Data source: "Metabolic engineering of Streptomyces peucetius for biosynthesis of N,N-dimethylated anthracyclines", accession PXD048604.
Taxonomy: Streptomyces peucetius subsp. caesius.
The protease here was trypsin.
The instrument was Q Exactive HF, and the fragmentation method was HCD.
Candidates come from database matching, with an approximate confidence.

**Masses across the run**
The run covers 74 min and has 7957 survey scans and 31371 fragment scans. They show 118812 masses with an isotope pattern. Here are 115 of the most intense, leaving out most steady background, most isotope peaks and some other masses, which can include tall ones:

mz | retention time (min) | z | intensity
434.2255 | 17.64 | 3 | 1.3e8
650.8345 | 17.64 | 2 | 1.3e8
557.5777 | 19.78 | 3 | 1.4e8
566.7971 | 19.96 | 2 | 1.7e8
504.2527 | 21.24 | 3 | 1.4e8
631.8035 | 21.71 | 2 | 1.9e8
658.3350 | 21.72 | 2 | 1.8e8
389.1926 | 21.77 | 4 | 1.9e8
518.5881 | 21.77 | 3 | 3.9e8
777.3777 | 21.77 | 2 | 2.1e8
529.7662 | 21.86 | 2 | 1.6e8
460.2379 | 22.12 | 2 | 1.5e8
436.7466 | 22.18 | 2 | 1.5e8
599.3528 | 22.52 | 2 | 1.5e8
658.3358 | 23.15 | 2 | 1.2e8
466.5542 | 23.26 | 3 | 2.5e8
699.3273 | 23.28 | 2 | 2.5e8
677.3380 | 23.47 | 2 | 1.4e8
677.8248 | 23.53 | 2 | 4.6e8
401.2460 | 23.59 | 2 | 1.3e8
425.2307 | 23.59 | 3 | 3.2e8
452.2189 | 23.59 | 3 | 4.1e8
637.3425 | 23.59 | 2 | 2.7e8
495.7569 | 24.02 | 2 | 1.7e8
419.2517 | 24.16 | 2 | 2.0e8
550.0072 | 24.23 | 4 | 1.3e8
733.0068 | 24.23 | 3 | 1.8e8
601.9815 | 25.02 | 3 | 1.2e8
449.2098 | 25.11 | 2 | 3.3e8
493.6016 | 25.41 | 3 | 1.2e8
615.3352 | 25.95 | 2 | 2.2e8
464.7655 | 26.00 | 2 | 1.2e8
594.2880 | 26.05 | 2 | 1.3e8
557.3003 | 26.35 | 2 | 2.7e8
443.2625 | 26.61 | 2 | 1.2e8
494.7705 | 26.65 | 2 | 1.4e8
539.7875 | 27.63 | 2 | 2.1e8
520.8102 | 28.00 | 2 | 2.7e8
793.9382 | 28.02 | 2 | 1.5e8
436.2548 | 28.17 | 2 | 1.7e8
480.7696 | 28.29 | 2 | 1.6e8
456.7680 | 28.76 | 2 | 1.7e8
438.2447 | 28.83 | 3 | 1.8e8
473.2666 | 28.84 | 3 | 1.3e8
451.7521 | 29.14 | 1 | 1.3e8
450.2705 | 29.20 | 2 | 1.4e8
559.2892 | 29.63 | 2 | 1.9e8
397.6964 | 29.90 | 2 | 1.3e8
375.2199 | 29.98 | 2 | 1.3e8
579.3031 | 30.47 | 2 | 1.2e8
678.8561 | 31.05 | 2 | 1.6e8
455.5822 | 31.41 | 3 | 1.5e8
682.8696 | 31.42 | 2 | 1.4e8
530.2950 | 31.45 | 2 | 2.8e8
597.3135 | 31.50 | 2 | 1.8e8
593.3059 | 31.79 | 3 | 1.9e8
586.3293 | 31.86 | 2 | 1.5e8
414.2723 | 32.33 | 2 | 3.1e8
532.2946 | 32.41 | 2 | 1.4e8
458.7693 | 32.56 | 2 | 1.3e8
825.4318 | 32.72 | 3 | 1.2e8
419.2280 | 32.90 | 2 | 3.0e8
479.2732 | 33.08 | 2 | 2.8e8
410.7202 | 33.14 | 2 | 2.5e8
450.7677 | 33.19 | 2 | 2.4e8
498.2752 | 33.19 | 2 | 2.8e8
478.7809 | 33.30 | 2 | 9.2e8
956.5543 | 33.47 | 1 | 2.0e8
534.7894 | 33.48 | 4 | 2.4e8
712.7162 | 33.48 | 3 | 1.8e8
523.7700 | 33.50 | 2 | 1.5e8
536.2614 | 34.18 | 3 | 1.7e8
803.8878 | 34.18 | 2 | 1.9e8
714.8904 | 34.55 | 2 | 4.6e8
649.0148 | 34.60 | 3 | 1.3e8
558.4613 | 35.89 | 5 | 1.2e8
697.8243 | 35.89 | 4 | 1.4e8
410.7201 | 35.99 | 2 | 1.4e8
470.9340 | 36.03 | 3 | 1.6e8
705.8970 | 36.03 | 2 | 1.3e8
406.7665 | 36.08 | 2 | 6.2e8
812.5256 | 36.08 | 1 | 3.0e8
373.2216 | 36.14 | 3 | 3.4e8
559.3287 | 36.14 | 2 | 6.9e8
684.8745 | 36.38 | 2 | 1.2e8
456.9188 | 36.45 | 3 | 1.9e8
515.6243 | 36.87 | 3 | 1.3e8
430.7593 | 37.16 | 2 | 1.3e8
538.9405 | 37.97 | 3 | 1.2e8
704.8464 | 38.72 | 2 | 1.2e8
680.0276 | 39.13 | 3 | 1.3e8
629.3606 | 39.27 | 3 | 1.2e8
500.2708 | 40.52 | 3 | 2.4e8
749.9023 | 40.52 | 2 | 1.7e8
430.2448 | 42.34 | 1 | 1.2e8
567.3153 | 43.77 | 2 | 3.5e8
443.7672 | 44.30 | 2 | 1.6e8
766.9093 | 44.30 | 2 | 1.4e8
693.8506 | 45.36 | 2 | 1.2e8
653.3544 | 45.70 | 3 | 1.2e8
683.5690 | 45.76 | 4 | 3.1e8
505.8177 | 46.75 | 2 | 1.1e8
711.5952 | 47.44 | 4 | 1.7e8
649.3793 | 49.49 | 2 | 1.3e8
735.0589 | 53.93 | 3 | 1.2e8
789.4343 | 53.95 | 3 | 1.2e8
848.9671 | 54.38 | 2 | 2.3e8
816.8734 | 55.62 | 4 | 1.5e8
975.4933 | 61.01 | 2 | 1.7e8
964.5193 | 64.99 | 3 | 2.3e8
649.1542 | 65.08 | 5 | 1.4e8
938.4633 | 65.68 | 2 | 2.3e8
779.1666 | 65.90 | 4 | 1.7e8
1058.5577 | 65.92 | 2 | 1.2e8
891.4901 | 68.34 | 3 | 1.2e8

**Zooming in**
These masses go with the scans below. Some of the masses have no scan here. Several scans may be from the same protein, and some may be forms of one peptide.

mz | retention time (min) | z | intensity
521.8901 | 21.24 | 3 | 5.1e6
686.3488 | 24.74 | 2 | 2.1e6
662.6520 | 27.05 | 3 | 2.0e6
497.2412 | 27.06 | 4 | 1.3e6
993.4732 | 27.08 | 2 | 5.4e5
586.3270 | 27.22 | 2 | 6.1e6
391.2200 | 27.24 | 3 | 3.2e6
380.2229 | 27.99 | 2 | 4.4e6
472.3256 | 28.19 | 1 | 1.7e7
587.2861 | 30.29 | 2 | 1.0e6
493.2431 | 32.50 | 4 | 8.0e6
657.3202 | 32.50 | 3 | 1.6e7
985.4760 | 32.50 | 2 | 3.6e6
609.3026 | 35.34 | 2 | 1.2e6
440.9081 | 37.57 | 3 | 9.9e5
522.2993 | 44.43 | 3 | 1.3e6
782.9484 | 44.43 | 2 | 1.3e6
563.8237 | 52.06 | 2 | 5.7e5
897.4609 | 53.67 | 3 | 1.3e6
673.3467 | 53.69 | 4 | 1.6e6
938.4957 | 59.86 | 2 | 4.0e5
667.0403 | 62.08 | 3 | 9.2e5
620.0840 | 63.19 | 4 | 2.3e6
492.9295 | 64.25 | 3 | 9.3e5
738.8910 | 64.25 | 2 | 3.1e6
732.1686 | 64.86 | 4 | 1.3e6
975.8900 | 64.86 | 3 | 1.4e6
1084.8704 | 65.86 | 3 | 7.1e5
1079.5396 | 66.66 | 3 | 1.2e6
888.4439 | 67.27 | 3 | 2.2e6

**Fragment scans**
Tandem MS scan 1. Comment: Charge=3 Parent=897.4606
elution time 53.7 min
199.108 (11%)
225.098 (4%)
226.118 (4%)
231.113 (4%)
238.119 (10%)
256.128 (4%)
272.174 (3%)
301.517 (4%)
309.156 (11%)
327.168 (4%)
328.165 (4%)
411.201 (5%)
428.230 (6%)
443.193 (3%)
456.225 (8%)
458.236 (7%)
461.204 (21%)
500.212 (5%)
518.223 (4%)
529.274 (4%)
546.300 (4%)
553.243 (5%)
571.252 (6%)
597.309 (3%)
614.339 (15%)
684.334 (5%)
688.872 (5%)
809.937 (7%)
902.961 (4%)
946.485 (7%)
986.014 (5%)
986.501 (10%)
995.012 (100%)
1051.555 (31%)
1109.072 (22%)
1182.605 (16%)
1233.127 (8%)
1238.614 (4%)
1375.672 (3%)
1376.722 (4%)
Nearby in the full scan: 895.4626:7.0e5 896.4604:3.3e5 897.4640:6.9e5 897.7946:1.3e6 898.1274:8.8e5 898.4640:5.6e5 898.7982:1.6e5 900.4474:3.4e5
Fragment ions: 614.339: y5, 1376.722: y13, 688.872: y13 2+, 809.937: y15 2+ +LE, 902.961: y17 2+ +GE, 946.485: y18 2+ +S, 995.012: y19 2+ +P, 1051.555: y20 2+ +L, 1109.072: y21 2+ +D, 1182.605: y22 2+ +F, 1233.127: y23 2+ +T, 226.118: b3 +AGP, 327.168: b4 +T, 597.309: y5-NH3, 986.014: y19-H2O 2+, 986.501: y19-NH3 2+, 309.156: b4-H2O, 456.225: b5-H2O, 571.252: b6-H2O, 684.334: b7-H2O, 199.108: internal-PT, 238.119: internal-GPT-H2O, 256.128: internal-GPT, 461.204: internal-PTFD
Shortlist:
#1 AGPTFDLPSGELELGVGIHGEPGRER - fairly confident, 90%

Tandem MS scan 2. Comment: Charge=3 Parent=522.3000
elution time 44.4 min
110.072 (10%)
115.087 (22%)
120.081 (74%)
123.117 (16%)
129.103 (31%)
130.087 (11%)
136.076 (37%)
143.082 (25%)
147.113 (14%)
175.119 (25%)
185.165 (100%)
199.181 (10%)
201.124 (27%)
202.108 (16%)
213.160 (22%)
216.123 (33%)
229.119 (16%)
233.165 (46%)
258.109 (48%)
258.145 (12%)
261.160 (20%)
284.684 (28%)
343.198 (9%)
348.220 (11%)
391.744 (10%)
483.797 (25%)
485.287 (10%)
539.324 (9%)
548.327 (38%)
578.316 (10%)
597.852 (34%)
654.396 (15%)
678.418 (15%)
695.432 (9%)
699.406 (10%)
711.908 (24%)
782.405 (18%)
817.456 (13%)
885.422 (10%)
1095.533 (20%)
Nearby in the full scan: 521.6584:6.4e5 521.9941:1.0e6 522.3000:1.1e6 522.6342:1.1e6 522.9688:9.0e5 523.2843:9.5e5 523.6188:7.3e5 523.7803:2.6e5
Fragment ions: 175.119: y1 +R, 695.432: y6, 348.220: y6 2+, 483.797: y9 2+ +SLA, 597.852: y11 2+ +VE, 654.396: y12 2+ +L, 711.908: y13 2+ +D, 143.082: b2 +AA, 258.109: b3 +D, 115.087: a2
Shortlist:
#1 AADLVESLAPGRPLR - confident, 99%

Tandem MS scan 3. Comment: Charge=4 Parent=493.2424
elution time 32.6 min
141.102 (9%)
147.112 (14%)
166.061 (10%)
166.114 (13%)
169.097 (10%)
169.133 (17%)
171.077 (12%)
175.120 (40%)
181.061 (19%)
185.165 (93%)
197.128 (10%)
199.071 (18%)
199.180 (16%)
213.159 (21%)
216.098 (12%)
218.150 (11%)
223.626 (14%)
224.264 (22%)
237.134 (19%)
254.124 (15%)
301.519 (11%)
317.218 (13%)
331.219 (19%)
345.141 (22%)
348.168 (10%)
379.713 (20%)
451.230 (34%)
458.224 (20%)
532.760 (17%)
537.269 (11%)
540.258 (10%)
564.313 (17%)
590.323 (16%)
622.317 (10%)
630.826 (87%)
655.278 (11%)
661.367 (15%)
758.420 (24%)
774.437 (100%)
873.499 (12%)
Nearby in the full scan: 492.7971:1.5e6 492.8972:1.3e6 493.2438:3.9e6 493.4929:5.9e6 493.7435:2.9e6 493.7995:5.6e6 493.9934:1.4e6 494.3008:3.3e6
Fragment ions: 175.120: y1 +R, 331.219: y2 +R, 166.114: y2 2+, 223.626: y3 2+ +D, 532.760: y9 2+, 630.826: y11 2+ +PV, 345.141: b4, 622.317: y11-NH3 2+, 199.071: b2-H2O, 216.098: internal-SGA
Shortlist:
#1 ESGAEVHPVTLTGMDDRR - fairly confident, 90%

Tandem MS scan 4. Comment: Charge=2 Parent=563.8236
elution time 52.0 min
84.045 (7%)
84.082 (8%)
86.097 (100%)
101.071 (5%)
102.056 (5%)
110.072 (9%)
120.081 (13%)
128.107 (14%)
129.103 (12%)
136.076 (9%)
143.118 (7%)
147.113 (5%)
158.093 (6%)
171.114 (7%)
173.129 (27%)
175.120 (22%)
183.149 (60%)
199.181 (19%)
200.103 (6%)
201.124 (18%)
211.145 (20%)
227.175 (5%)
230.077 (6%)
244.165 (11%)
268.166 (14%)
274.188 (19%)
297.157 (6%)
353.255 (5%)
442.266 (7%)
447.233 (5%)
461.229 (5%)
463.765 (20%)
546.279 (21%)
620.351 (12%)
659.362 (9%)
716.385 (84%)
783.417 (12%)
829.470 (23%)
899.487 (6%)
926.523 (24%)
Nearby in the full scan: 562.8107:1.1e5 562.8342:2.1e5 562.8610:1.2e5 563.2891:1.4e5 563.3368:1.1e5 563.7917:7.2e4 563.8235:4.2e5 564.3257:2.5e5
Fragment ions: 175.120: y1 +R, 546.279: y4 +WNA, 659.362: y5 +L, 716.385: y6 +G, 829.470: y7 +L, 926.523: y8 +P, 463.765: y8 2+, 201.124: b2 +VT, 158.093: y1-NH3, 173.129: a2, 143.118: internal-LG-CO, 171.114: internal-LG, 183.149: internal-PL-CO, 211.145: internal-PL, 268.166: internal-PLG, 86.097: immonium L/I
Shortlist:
#1 VTPLGLWNAR - confident, 99%
From: DNA 3'-5' helicase (OGH68_16230, A0ABY6IAV2)

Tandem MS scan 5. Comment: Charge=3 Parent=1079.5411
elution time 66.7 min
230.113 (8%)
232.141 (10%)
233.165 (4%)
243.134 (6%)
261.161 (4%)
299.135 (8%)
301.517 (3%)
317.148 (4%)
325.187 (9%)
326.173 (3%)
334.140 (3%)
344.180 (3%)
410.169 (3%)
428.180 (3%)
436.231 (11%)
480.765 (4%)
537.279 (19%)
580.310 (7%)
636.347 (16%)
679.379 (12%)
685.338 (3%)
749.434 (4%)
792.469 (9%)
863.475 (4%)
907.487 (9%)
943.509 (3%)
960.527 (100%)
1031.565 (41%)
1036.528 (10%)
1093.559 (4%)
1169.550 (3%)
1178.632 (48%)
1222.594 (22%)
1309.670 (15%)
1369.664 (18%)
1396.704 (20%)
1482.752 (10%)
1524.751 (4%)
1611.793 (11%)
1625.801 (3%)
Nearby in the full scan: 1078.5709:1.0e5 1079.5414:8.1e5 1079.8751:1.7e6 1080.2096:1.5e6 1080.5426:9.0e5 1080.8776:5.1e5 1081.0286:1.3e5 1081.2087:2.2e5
Fragment ions: 232.141: y2 +GR, 436.231: y4 +GF, 537.279: y5 +T, 636.347: y6 +V, 749.434: y7 +I, 863.475: y8 +N, 960.527: y9 +P, 480.765: y9 2+, 1031.565: y10 +A, 1178.632: y11 +F, 1309.670: y12 +M, 1396.704: y13 +S, 1524.751: y14 +Q, 1625.801: y15 +T, 580.310: b5, 679.379: b6 +V, 792.469: b7 +L, 907.487: b8 +D, 1036.528: b9 +E, 1093.559: b10 +G, 1222.594: b11 +E, 1369.664: b12 +F, 685.338: b12 2+, 1482.752: b13 +L, 1611.793: b14 +E, 943.509: y9-NH3, 230.113: internal-TQ, 233.165: internal-FL-CO, 243.134: internal-LE, 261.161: internal-FL, 299.135: internal-TQS-H2O, 317.148: internal-TQS, 325.187: internal-PNI, 326.173: internal-LET-H2O, 334.140: internal-GEF, 344.180: internal-LET
Shortlist:
#1 TVLEHVLDEGEFLETQSMFAPNIVTGFGR - confident, 99%

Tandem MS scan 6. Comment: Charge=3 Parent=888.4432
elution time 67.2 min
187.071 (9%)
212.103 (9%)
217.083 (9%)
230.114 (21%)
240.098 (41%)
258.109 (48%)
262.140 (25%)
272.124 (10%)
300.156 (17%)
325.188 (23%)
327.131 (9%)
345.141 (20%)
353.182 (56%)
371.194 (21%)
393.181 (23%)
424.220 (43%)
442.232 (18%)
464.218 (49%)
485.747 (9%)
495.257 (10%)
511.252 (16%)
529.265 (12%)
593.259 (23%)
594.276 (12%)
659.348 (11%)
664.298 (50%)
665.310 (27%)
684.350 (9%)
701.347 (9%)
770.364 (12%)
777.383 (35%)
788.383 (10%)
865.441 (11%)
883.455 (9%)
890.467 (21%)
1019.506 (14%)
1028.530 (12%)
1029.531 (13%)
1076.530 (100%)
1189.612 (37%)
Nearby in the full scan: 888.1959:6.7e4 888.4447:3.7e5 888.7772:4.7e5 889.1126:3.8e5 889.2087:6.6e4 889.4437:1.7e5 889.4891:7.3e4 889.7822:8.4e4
Fragment ions: 262.140: y2 +DK, 393.181: y3 +M, 464.218: y4 +A, 593.259: y5 +E, 664.298: y6 +A, 777.383: y7 +I, 890.467: y8 +L, 1019.506: y9 +E, 1076.530: y10 +G, 1189.612: y11 +I, 258.109: b2 +EQ, 371.194: b3 +I, 442.232: b4 +A, 529.265: b5 +S, 701.347: b7 +TA, 788.383: b8 +S, 240.098: b2-H2O, 353.182: b3-H2O, 424.220: b4-H2O, 511.252: b5-H2O, 770.364: b8-H2O, 883.455: b9-H2O, 230.114: a2, 187.071: internal-AD, 217.083: internal-DT, 272.124: internal-AEA, 300.156: internal-IGE, 327.131: internal-DTQ-H2O, 345.141: internal-DTQ
Shortlist:
#1 EQIASTASISAADTQIGELIAEAMDK - confident, 99%

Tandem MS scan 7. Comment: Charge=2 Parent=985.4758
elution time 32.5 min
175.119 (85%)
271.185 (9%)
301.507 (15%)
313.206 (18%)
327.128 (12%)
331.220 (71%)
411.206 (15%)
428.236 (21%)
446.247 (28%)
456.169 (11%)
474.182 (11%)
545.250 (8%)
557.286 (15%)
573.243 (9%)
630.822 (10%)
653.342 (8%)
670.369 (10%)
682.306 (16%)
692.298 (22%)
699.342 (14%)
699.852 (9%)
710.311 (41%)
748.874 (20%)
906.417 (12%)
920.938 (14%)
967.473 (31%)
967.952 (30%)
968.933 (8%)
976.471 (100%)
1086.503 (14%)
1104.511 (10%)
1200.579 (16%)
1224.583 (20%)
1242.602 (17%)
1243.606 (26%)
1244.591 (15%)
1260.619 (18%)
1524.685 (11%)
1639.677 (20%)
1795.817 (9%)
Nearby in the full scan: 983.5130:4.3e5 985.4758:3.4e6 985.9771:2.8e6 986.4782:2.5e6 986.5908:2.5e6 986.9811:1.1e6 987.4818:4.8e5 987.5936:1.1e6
The same neutral mass as scan 3, in a different charge state and at about the same time. Shared peaks include that scan's y1, y2 and y11 2+.
Fragment ions: 175.119: y1 +R, 331.220: y2 +R, 446.247: y3 +D, 1260.619: y11, 630.822: y11 2+, 699.342: y12 2+ +H, 748.874: y13 2+ +V, 920.938: y17 2+, 474.182: b5, 573.243: b6 +V, 710.311: b7 +H, 906.417: b9 +PV, 1524.685: b15, 1795.817: b17 +DR, 313.206: y2-H2O, 428.236: y3-H2O, 1242.602: y11-H2O, 1243.606: y11-NH3, 327.128: b4-H2O, 456.169: b5-H2O, 692.298: b7-H2O, 545.250: a6, 682.306: a7, 976.471: precursor-H2O 2+
Shortlist:
#1 ESGAEVHPVTLTGMDDRR - fairly confident, 90%

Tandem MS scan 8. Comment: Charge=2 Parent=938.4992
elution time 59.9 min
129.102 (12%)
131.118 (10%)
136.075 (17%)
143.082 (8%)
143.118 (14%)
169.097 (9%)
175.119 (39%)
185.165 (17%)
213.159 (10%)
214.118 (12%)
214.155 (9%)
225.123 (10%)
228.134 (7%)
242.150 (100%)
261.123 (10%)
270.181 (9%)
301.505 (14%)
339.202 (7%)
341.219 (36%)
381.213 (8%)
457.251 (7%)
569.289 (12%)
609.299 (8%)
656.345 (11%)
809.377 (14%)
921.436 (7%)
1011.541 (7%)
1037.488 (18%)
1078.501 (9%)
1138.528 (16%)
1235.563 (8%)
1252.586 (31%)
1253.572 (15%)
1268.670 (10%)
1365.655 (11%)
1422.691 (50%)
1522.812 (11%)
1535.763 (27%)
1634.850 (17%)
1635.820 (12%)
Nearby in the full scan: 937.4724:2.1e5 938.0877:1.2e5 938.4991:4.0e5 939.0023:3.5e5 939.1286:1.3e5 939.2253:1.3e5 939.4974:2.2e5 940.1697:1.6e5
Fragment ions: 175.119: y1 +R, 609.299: y5, 809.377: y7 +AE, 1037.488: y9 +VE, 1138.528: y10 +T, 1252.586: y11 +N, 1365.655: y12 +L, 1422.691: y13 +G, 1535.763: y14 +L, 1634.850: y15 +V, 242.150: b2 +LQ, 341.219: b3 +V, 1235.563: y11-NH3, 225.123: b2-NH3, 214.155: a2, 185.165: internal-VL-CO, 213.159: internal-VL, 228.134: internal-QV, 270.181: internal-VLG
Shortlist:
#1 LQVLGLNTVEAEATFDR - confident, 99%
From: GAF domain-containing protein (OGH68_34510, A0ABY6IH57)

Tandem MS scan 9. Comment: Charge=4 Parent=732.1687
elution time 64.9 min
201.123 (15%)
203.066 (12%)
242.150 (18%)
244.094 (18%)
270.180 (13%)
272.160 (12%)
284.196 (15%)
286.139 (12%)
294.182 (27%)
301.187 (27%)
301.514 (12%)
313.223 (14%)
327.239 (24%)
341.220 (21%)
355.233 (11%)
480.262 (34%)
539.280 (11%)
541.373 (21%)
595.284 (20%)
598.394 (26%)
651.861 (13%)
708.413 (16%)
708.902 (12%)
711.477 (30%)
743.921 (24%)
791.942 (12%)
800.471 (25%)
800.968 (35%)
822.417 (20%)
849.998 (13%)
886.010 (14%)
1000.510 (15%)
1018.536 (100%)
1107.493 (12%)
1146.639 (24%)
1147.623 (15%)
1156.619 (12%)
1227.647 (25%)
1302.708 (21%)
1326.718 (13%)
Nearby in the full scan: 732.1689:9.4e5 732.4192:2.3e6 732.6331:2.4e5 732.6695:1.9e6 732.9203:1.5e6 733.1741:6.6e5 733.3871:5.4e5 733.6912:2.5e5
Fragment ions: 294.182: y2 +FK, 480.262: y3 +W, 595.284: y4 +D, 822.417: y7 +GAV, 1018.536: y9 +PV, 1146.639: y10 +K, 1302.708: y12 +GV, 651.861: y12 2+, 708.413: y13 2+ +L, 743.921: y14 2+ +A, 800.471: y15 2+ +L, 849.998: y16 2+ +V, 327.239: b3 +KVV, 541.373: b5 +TL, 598.394: b6 +G, 711.477: b7 +L, 1156.619: b11, 1227.647: b12 +A, 1326.718: b13 +V, 1000.510: y9-H2O, 791.942: y15-NH3 2+, 201.123: internal-VT, 203.066: internal-SD, 242.150: internal-ALG, 244.094: internal-DQ, 270.180: internal-LGV, 272.160: internal-TLG, 284.196: internal-LGL, 286.139: internal-DAV, 341.220: internal-ALGV, 355.233: internal-AVLA, 539.280: internal-PVGAVD, 800.968: y15 2+ 13C
Shortlist:
#1 KVVTLGLSDQDAVLALGVKPVGAVDWFK - confident, 99%

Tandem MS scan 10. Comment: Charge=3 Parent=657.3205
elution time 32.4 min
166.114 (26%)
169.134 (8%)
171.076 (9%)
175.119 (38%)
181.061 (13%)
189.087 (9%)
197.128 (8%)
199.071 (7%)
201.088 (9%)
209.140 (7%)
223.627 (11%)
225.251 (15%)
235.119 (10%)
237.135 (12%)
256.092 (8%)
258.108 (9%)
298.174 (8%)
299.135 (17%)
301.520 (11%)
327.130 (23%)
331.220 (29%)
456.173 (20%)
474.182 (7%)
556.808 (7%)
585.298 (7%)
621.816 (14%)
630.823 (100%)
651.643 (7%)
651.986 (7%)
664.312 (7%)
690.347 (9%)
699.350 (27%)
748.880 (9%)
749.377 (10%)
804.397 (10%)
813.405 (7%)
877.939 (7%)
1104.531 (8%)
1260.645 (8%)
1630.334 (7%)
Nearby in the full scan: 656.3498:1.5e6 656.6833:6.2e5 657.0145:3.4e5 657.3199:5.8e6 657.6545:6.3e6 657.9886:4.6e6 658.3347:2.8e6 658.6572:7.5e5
The same neutral mass as scan 3, at another charge and at about the same time. The peaks in common include that scan's y1, y2, y2 2+, y3 2+ and y11 2+.
Fragment ions: 175.119: y1 +R, 331.220: y2 +R, 166.114: y2 2+, 223.627: y3 2+ +D, 1260.645: y11, 630.823: y11 2+, 699.350: y12 2+ +H, 748.880: y13 2+ +V, 813.405: y14 2+ +E, 474.182: b5, 621.816: y11-H2O 2+, 690.347: y12-H2O 2+, 804.397: y14-H2O 2+, 199.071: b2-H2O, 256.092: b3-H2O, 327.130: b4-H2O, 456.173: b5-H2O, 189.087: a2, 651.643: precursor-NH3 3+, 169.134: internal-PV-CO, 197.128: internal-PV, 201.088: internal-AE, 209.140: internal-VH-CO, 235.119: internal-HP, 237.135: internal-VH, 258.108: internal-GAE, 298.174: internal-PVT, 749.377: y13 2+ 13C
Shortlist:
#1 ESGAEVHPVTLTGMDDRR - fairly confident, 90%

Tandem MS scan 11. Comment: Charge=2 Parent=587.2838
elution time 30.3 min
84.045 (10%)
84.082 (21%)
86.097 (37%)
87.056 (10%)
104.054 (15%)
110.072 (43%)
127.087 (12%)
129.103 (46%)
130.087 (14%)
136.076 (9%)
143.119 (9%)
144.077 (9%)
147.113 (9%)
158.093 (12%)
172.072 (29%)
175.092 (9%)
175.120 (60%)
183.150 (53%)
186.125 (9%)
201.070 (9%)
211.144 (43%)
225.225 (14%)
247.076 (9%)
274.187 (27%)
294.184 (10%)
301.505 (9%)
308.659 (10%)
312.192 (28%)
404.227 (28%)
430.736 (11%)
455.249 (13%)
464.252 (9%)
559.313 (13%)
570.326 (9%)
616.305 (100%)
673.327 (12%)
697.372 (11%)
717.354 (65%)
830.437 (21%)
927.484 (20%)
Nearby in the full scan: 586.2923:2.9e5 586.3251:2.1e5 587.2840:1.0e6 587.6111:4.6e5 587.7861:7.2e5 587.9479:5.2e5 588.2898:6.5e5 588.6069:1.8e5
Fragment ions: 175.120: y1 +R, 404.227: y3 +QT, 616.305: y5 +PD, 308.659: y5 2+, 717.354: y6 +T, 830.437: y7 +L, 927.484: y8 +P, 464.252: y8 2+, 247.076: b2 +MD, 158.093: y1-NH3, 455.249: y8-H2O 2+, 183.150: internal-PL-CO, 211.144: internal-PL, 294.184: internal-PLT-H2O, 312.192: internal-PLT, 84.045: immonium Q-NH3, 86.097: immonium L/I, 104.054: immonium M
Shortlist:
#1 MDPLTPDQTR - confident, 99%
From: GAF domain-containing protein (OGH68_34510, A0ABY6IH57)

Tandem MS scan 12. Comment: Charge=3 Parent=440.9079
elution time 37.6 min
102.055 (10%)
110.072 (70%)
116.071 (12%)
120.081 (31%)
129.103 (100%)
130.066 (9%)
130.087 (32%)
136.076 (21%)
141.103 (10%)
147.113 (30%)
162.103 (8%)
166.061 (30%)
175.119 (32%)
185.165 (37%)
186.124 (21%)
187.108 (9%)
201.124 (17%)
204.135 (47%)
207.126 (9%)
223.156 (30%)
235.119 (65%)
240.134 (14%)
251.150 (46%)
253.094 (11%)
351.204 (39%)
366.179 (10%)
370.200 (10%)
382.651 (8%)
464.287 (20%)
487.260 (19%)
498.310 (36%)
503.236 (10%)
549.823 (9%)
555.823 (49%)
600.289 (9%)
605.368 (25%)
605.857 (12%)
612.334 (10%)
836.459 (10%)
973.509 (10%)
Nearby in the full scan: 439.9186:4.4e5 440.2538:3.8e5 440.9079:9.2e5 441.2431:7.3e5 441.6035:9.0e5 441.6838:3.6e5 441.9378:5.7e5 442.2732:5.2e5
Fragment ions: 147.113: y1 +K, 204.135: y2 +G, 351.204: y3 +F, 464.287: y4 +I, 836.459: y7 +DEK, 973.509: y8 +H, 487.260: y8 2+, 612.334: y10 2+ +HL, 235.119: b2 +PH, 600.289: b5 +LHD, 129.103: y1-H2O, 130.087: y1-NH3, 186.124: y2-H2O, 187.108: y2-NH3, 207.126: a2, 223.156: internal-HL-CO, 251.150: internal-HL, 253.094: internal-HD, 366.179: internal-LHD, 503.236: internal-HLHD, 102.055: immonium E, 110.072: immonium H, 120.081: immonium F
Shortlist:
#1 PHLHDEKIFGK - confident, 99%

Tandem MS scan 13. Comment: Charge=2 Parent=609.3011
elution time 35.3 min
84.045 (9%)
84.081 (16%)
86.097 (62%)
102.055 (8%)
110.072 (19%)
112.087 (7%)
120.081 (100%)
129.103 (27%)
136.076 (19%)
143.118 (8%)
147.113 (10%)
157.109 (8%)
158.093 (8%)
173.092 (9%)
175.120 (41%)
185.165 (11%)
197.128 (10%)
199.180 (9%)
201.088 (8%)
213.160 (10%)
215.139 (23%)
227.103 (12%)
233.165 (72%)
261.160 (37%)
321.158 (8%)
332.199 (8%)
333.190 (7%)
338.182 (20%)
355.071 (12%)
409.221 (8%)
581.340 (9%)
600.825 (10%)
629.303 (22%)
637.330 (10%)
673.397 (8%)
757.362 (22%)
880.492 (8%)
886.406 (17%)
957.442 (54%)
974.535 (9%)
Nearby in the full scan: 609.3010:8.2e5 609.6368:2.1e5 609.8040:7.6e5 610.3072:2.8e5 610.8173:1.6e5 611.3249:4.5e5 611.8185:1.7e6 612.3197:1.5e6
Fragment ions: 175.120: y1 +R, 338.182: y2 +Y, 409.221: y3 +A, 629.303: y5 +GY, 757.362: y6 +Q, 886.406: y7 +E, 957.442: y8 +A, 261.160: b2 +FL, 332.199: b3 +A, 157.109: y1-H2O, 158.093: y1-NH3, 321.158: y2-NH3, 233.165: a2, 173.092: internal-AE-CO, 201.088: internal-AE, 84.045: immonium E-H2O, 86.097: immonium L/I, 102.055: immonium E, 112.087: immonium R-NH3, 120.081: immonium F, 136.076: immonium Y
Shortlist:
#1 FLAEQGYAYR - confident, 99%
From: DNA 3'-5' helicase (OGH68_16230, A0ABY6IAV2)

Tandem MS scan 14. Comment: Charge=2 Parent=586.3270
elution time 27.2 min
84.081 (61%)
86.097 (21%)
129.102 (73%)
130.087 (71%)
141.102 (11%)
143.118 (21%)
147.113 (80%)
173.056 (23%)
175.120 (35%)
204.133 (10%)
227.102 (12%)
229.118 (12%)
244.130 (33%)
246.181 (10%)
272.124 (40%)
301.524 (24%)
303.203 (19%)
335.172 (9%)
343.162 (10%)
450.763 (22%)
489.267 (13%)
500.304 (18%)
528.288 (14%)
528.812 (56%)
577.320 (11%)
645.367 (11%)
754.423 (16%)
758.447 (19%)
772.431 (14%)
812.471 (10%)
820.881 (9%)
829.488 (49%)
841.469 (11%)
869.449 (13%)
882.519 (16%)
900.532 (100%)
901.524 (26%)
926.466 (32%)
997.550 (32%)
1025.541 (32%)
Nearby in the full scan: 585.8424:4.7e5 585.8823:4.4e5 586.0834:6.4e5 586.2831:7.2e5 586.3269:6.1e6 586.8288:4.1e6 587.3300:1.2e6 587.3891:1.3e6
Fragment ions: 147.113: y1 +K, 246.181: y2 +V, 303.203: y3 +G, 489.267: y5 +GE, 645.367: y6 +R, 758.447: y7 +L, 829.488: y8 +A, 900.532: y9 +A, 450.763: y9 2+, 500.304: y10 2+ +V, 528.812: y11 2+ +G, 173.056: b2 +DG, 272.124: b3 +V, 343.162: b4 +A, 869.449: b9, 926.466: b10 +G, 1025.541: b11 +V, 129.102: y1-H2O, 130.087: y1-NH3, 812.471: y8-NH3, 882.519: y9-H2O, 244.130: a3, 577.320: precursor-H2O 2+, 84.081: immonium K-NH3, 86.097: immonium L/I
Shortlist:
#1 DGVAALRGEGVK - confident, 99%

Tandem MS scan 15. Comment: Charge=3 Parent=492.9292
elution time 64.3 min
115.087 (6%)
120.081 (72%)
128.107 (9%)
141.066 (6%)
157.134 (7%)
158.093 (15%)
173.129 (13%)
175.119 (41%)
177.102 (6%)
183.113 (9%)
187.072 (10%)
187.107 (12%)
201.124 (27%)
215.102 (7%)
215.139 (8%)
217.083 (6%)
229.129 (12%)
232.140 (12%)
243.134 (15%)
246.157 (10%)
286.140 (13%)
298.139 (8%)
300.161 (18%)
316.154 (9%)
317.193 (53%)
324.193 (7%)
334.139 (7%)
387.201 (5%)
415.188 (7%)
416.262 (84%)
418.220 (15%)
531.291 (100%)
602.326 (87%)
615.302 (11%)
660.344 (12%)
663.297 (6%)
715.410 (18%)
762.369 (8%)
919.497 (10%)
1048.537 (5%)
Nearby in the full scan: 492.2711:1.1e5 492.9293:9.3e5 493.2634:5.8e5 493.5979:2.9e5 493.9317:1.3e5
Fragment ions: 175.119: y1 +R, 246.157: y2 +A, 317.193: y3 +A, 416.262: y4 +V, 531.291: y5 +D, 602.326: y6 +A, 715.410: y7 +L, 919.497: y9 +GF, 1048.537: y10 +E, 201.124: b2 +VT, 316.154: b3 +D, 615.302: b6 +IEG, 762.369: b7 +F, 158.093: y1-NH3, 229.129: y2-NH3, 183.113: b2-H2O, 298.139: b3-H2O, 173.129: a2, 187.072: internal-EG, 187.107: internal-DV-CO, 215.102: internal-DV, 215.139: internal-IE-CO, 217.083: internal-TD, 243.134: internal-IE, 286.140: internal-ADV, 334.139: internal-EGF, 120.081: immonium F
Shortlist:
#1 VTDIEGFLADVAAR - confident, 99%

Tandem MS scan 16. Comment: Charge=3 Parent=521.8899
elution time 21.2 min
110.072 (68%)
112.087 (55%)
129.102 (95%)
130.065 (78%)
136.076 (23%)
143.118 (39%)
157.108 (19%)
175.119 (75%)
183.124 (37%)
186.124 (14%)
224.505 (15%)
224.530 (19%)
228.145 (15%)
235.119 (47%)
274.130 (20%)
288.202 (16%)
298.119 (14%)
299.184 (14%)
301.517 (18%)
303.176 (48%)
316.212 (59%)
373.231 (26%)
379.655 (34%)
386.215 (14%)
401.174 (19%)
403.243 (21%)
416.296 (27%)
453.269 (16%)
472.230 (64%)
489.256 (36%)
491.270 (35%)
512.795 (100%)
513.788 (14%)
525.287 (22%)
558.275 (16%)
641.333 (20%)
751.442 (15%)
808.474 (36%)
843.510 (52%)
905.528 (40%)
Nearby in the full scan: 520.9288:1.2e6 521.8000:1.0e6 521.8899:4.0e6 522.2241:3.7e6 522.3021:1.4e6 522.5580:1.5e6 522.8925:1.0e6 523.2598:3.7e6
Fragment ions: nothing assigned
Shortlist: no peptide assigned

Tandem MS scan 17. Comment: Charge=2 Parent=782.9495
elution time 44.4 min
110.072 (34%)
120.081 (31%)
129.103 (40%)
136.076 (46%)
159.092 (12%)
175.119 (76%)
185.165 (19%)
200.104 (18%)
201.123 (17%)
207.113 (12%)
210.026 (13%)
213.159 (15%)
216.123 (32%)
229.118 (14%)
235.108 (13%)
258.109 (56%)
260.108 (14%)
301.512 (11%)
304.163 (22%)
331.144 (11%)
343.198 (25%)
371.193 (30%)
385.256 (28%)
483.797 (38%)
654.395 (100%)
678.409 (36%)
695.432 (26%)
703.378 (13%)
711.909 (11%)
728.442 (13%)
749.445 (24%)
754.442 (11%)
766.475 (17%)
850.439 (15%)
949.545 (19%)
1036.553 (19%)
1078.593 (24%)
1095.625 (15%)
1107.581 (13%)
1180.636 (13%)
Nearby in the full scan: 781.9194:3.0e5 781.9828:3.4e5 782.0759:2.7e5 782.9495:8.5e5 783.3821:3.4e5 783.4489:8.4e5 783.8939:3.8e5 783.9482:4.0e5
Same neutral mass as scan 2, at another charge and at about the same time. The peaks in common include that scan's b3, y1, y6, y9 2+, y12 2+ and y13 2+.
Fragment ions: 175.119: y1 +R, 385.256: y3 +PL, 695.432: y6 +PGR, 766.475: y7 +A, 483.797: y9 2+ +SL, 1095.625: y10 +E, 654.395: y12 2+ +LV, 711.909: y13 2+ +D, 258.109: b3 +AAD, 371.193: b4 +L, 1180.636: b12, 678.409: y6-NH3, 749.445: y7-NH3, 1078.593: y10-NH3, 343.198: a4, 185.165: internal-LV-CO, 201.123: internal-SL, 213.159: internal-LV, 229.118: internal-DL
Shortlist:
#1 AADLVESLAPGRPLR - confident, 99%

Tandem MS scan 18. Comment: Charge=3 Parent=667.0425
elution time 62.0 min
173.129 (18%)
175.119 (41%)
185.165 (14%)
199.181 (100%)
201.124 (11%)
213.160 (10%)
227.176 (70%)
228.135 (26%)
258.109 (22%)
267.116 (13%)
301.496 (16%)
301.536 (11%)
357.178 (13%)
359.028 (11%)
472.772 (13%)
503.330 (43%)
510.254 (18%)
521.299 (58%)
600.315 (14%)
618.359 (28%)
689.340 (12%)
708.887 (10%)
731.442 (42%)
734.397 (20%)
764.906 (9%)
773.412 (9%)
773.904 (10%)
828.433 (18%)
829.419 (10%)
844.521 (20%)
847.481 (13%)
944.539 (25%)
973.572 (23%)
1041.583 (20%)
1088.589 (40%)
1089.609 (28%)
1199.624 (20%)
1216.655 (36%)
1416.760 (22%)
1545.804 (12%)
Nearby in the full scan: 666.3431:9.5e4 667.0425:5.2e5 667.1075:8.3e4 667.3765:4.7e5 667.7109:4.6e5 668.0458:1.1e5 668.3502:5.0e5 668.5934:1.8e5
Fragment ions: 175.119: y1 +R, 503.330: y4 +SLK, 618.359: y5 +D, 731.442: y6 +L, 844.521: y7 +L, 973.572: y8 +E, 1088.589: y9 +D, 1216.655: y10 +Q, 1416.760: y12 +SI, 708.887: y12 2+, 1545.804: y13 +E, 773.412: y13 2+, 227.176: b2 +LL, 1199.624: y10-NH3, 600.315: y10-NH3 2+, 764.906: y13-NH3 2+, 828.433: y14-H2O 2+, 199.181: a2, 173.129: internal-SI-CO, 185.165: internal-LV-CO, 201.124: internal-SI, 213.160: internal-LV, 228.135: internal-VQ, 258.109: internal-QE, 357.178: internal-VQE
Shortlist:
#1 LLVQESIQDELLDSLKR - confident, 99%

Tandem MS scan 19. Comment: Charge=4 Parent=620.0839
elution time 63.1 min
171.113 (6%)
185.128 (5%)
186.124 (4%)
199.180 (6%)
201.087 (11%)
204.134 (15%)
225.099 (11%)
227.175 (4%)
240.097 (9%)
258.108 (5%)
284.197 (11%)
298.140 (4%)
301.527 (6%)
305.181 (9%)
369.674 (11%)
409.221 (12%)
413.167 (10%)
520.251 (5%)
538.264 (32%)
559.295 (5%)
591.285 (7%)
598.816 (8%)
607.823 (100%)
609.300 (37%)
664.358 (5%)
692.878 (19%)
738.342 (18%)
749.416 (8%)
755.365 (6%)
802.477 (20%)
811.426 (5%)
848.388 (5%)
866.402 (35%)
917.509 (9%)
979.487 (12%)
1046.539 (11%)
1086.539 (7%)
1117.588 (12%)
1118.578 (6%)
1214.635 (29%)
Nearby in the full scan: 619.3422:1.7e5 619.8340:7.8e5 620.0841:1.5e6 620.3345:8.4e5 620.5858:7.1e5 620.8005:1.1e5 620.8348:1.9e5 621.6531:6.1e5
Fragment ions: 204.134: y2 +GK, 305.181: y3 +T, 802.477: y7, 917.509: y8 +D, 1046.539: y9 +E, 1117.588: y10 +A, 559.295: y10 2+, 1214.635: y11 +P, 607.823: y11 2+, 664.358: y12 2+ +L, 692.878: y13 2+ +G, 749.416: y14 2+ +L, 225.099: b2 +HS, 409.221: b4 +LA, 538.264: b5 +E, 609.300: b6 +A, 738.342: b7 +E, 369.674: b7 2+, 866.402: b8 +Q, 979.487: b9 +L, 186.124: y2-H2O, 598.816: y11-H2O 2+, 520.251: b5-H2O, 591.285: b6-H2O, 848.388: b8-H2O, 171.113: internal-LG, 185.128: internal-LA, 199.180: internal-LL-CO, 201.087: internal-AE, 227.175: internal-LL, 240.097: internal-EQ-H2O, 258.108: internal-EQ, 284.197: internal-LLG, 298.140: internal-PAE, 413.167: internal-PAED
Shortlist:
#1 HSLAEAEQLLGLPAEDVRELTGK via the M+1 peak - confident, 99%

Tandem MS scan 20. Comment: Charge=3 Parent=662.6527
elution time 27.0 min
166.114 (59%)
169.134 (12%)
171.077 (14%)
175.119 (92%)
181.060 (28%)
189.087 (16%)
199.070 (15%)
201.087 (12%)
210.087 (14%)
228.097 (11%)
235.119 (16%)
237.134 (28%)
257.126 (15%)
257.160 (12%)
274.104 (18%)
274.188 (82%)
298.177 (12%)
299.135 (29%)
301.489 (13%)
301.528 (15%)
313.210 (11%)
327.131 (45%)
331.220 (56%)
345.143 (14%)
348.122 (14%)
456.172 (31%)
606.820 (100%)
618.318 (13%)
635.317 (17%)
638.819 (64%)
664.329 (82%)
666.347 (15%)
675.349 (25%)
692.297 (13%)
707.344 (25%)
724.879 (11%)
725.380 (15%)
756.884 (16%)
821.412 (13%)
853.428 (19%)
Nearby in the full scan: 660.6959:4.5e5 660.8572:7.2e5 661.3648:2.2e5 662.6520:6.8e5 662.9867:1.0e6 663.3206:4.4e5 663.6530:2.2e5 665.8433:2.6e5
Relative to scan 3, this peptide measures about 16.00 Da heavier. Recurring here: that scan's b4, y1, y2 and y2 2+. Moved by the same mass, divided by the ion's charge: scan 3's y11 2+ to 638.819.
Fragment ions: 175.119: y1 +R, 331.220: y2 +R, 166.114: y2 2+, 638.819: y11 2+, 707.344: y12 2+ +H, 756.884: y13 2+ +V, 821.412: y14 2+ +E, 274.104: b3 +ESG, 345.143: b4 +A, 313.210: y2-H2O, 606.820: y11-CH4SO 2+, 675.349: y12-CH4SO 2+, 199.070: b2-H2O, 327.131: b4-H2O, 456.172: b5-H2O, 692.297: b7-H2O, 189.087: a2, 201.087: internal-AE, 235.119: internal-HP, 237.134: internal-VH, 298.177: internal-PVT
Shortlist:
#1 ESGAEVHPVTLTGM(ox)DDRR - fairly confident, 90%

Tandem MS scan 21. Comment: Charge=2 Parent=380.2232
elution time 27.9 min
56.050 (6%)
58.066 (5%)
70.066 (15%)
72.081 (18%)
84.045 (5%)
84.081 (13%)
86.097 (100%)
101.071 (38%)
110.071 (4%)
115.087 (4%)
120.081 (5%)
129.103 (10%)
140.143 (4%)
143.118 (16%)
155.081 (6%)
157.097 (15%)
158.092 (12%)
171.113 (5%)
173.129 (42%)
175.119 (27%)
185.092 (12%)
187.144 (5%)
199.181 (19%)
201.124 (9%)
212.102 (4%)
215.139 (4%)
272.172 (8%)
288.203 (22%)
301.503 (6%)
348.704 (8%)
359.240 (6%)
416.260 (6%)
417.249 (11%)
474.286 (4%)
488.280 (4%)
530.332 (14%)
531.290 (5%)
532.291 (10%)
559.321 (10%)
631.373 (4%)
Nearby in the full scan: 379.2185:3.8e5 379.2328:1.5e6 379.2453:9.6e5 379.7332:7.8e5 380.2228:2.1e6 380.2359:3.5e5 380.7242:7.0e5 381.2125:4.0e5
Fragment ions: 175.119: y1 +R, 288.203: y2 +L, 417.249: y3 +E, 488.280: y4 +A, 559.321: y5 +A, 201.124: b2 +IS, 158.092: y1-NH3, 173.129: a2, 84.045: immonium E-H2O, 86.097: immonium L/I
Shortlist:
#1 ISAAELR - tentative, 40%
#2 SLAEAIR - tentative, 40%

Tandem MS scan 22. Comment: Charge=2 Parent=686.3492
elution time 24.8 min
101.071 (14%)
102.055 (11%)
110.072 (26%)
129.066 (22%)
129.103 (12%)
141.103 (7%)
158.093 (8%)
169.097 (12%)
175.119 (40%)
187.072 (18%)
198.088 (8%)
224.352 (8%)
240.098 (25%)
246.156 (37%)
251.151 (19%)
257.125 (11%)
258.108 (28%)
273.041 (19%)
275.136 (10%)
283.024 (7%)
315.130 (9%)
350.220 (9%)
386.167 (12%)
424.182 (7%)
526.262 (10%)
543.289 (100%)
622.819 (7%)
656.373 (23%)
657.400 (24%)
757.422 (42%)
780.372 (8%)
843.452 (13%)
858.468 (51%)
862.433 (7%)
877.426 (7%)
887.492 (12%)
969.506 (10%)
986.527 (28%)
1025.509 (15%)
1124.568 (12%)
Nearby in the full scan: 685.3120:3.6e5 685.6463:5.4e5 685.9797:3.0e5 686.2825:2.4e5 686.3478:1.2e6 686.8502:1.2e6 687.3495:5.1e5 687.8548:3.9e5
Fragment ions: 175.119: y1 +R, 246.156: y2 +A, 543.289: y5 +PAE, 656.373: y6 +L, 757.422: y7 +T, 858.468: y8 +T, 986.527: y9 +Q, 129.066: b2 +AG, 258.108: b3 +E, 386.167: b4 +Q, 158.093: y1-NH3, 526.262: y5-NH3, 969.506: y9-NH3, 240.098: b3-H2O, 101.071: a2, 141.103: internal-PA-CO, 169.097: internal-PA, 187.072: internal-GE, 257.125: internal-QQ, 315.130: internal-GEQ, 102.055: immonium E
Shortlist:
#1 AGEQQTTLPAEAR - confident, 99%

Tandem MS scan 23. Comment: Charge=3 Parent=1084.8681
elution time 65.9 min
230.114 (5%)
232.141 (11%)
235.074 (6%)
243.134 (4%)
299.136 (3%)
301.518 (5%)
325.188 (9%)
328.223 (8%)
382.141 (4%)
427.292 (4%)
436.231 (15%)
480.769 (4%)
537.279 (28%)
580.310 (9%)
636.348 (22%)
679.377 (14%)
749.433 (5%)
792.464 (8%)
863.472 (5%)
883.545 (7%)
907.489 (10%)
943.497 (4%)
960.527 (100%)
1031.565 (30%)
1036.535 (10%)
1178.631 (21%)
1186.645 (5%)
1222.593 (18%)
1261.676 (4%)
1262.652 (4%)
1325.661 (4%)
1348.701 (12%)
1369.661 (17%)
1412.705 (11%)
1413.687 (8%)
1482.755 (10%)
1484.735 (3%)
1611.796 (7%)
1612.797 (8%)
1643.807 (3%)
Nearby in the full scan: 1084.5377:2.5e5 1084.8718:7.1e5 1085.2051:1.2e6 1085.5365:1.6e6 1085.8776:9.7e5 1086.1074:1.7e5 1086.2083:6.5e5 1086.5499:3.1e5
Relative to scan 5, this peptide measures about 15.98 Da heavier. Recurring here: scan 5's y5, y6, y7, y8, y9, y9 2+, y10 and y11. Moved by the same mass: that scan's y12 to 1325.661, y13 to 1412.705.
Fragment ions: 232.141: y2 +GR, 436.231: y4 +GF, 537.279: y5 +T, 636.348: y6 +V, 749.433: y7 +I, 863.472: y8 +N, 960.527: y9 +P, 480.769: y9 2+, 1031.565: y10 +A, 1178.631: y11 +F, 1325.661: y12 +M(ox), 1412.705: y13 +S, 580.310: b5, 679.377: b6 +V, 792.464: b7 +L, 907.489: b8 +D, 1036.535: b9 +E, 1222.593: b11 +GE, 1369.661: b12 +F, 1482.755: b13 +L, 1611.796: b14 +E, 943.497: y9-NH3, 1261.676: y12-CH4SO, 1348.701: y13-CH4SO, 230.114: internal-TQ, 235.074: internal-SM(ox), 243.134: internal-LE, 325.188: internal-PNI, 382.141: internal-SM(ox)F, 1612.797: b14 13C
Shortlist:
#1 TVLEHVLDEGEFLETQSM(ox)FAPNIVTGFGR - confident, 99%

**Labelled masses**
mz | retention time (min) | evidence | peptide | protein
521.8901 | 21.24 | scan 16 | not assigned | -
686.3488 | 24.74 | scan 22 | AGEQQTTLPAEAR | -
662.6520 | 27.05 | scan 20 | ESGAEVHPVTLTGM(ox)DDRR | -
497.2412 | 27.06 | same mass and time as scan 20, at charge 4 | ESGAEVHPVTLTGM(ox)DDRR | -
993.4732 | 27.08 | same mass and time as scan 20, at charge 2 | ESGAEVHPVTLTGM(ox)DDRR | -
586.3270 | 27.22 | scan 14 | DGVAALRGEGVK | -
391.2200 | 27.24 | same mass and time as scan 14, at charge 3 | DGVAALRGEGVK | -
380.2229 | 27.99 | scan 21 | ISAAELR (only a guess) | -
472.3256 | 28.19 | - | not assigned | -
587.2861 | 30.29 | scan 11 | MDPLTPDQTR | GAF domain-containing protein (A0ABY6IH57)
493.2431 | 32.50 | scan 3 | ESGAEVHPVTLTGMDDRR | -
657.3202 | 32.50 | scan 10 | ESGAEVHPVTLTGMDDRR | -
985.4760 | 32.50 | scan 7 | ESGAEVHPVTLTGMDDRR | -
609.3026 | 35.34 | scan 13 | FLAEQGYAYR | DNA 3'-5' helicase (A0ABY6IAV2)
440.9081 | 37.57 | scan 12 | PHLHDEKIFGK | -
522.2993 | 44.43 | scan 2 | AADLVESLAPGRPLR | -
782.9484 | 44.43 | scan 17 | AADLVESLAPGRPLR | -
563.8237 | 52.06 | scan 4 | VTPLGLWNAR | DNA 3'-5' helicase (A0ABY6IAV2)
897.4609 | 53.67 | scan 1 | AGPTFDLPSGELELGVGIHGEPGRER | -
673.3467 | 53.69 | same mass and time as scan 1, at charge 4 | AGPTFDLPSGELELGVGIHGEPGRER | -
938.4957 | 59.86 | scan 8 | LQVLGLNTVEAEATFDR | GAF domain-containing protein (A0ABY6IH57)
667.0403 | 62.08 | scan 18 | LLVQESIQDELLDSLKR | -
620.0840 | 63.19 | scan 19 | HSLAEAEQLLGLPAEDVRELTGK via the M+1 peak | -
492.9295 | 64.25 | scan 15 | VTDIEGFLADVAAR | -
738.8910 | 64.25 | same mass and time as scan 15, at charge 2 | VTDIEGFLADVAAR | -
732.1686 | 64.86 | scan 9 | KVVTLGLSDQDAVLALGVKPVGAVDWFK | -
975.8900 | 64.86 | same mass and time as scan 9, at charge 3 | KVVTLGLSDQDAVLALGVKPVGAVDWFK | -
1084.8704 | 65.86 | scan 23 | TVLEHVLDEGEFLETQSM(ox)FAPNIVTGFGR | -
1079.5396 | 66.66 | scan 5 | TVLEHVLDEGEFLETQSMFAPNIVTGFGR | -
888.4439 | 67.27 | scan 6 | EQIASTASISAADTQIGELIAEAMDK | -

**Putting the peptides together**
- Scans 4 and 13: 2 peptides of DNA 3'-5' helicase (OGH68_16230, A0ABY6IAV2). These scans cover residues 47-56 and 527-536 of its 551 residues.
- Scans 8 and 11: 2 peptides of GAF domain-containing protein (OGH68_34510, A0ABY6IH57). These scans cover residues 1-10 and 20-36 of its 339 residues.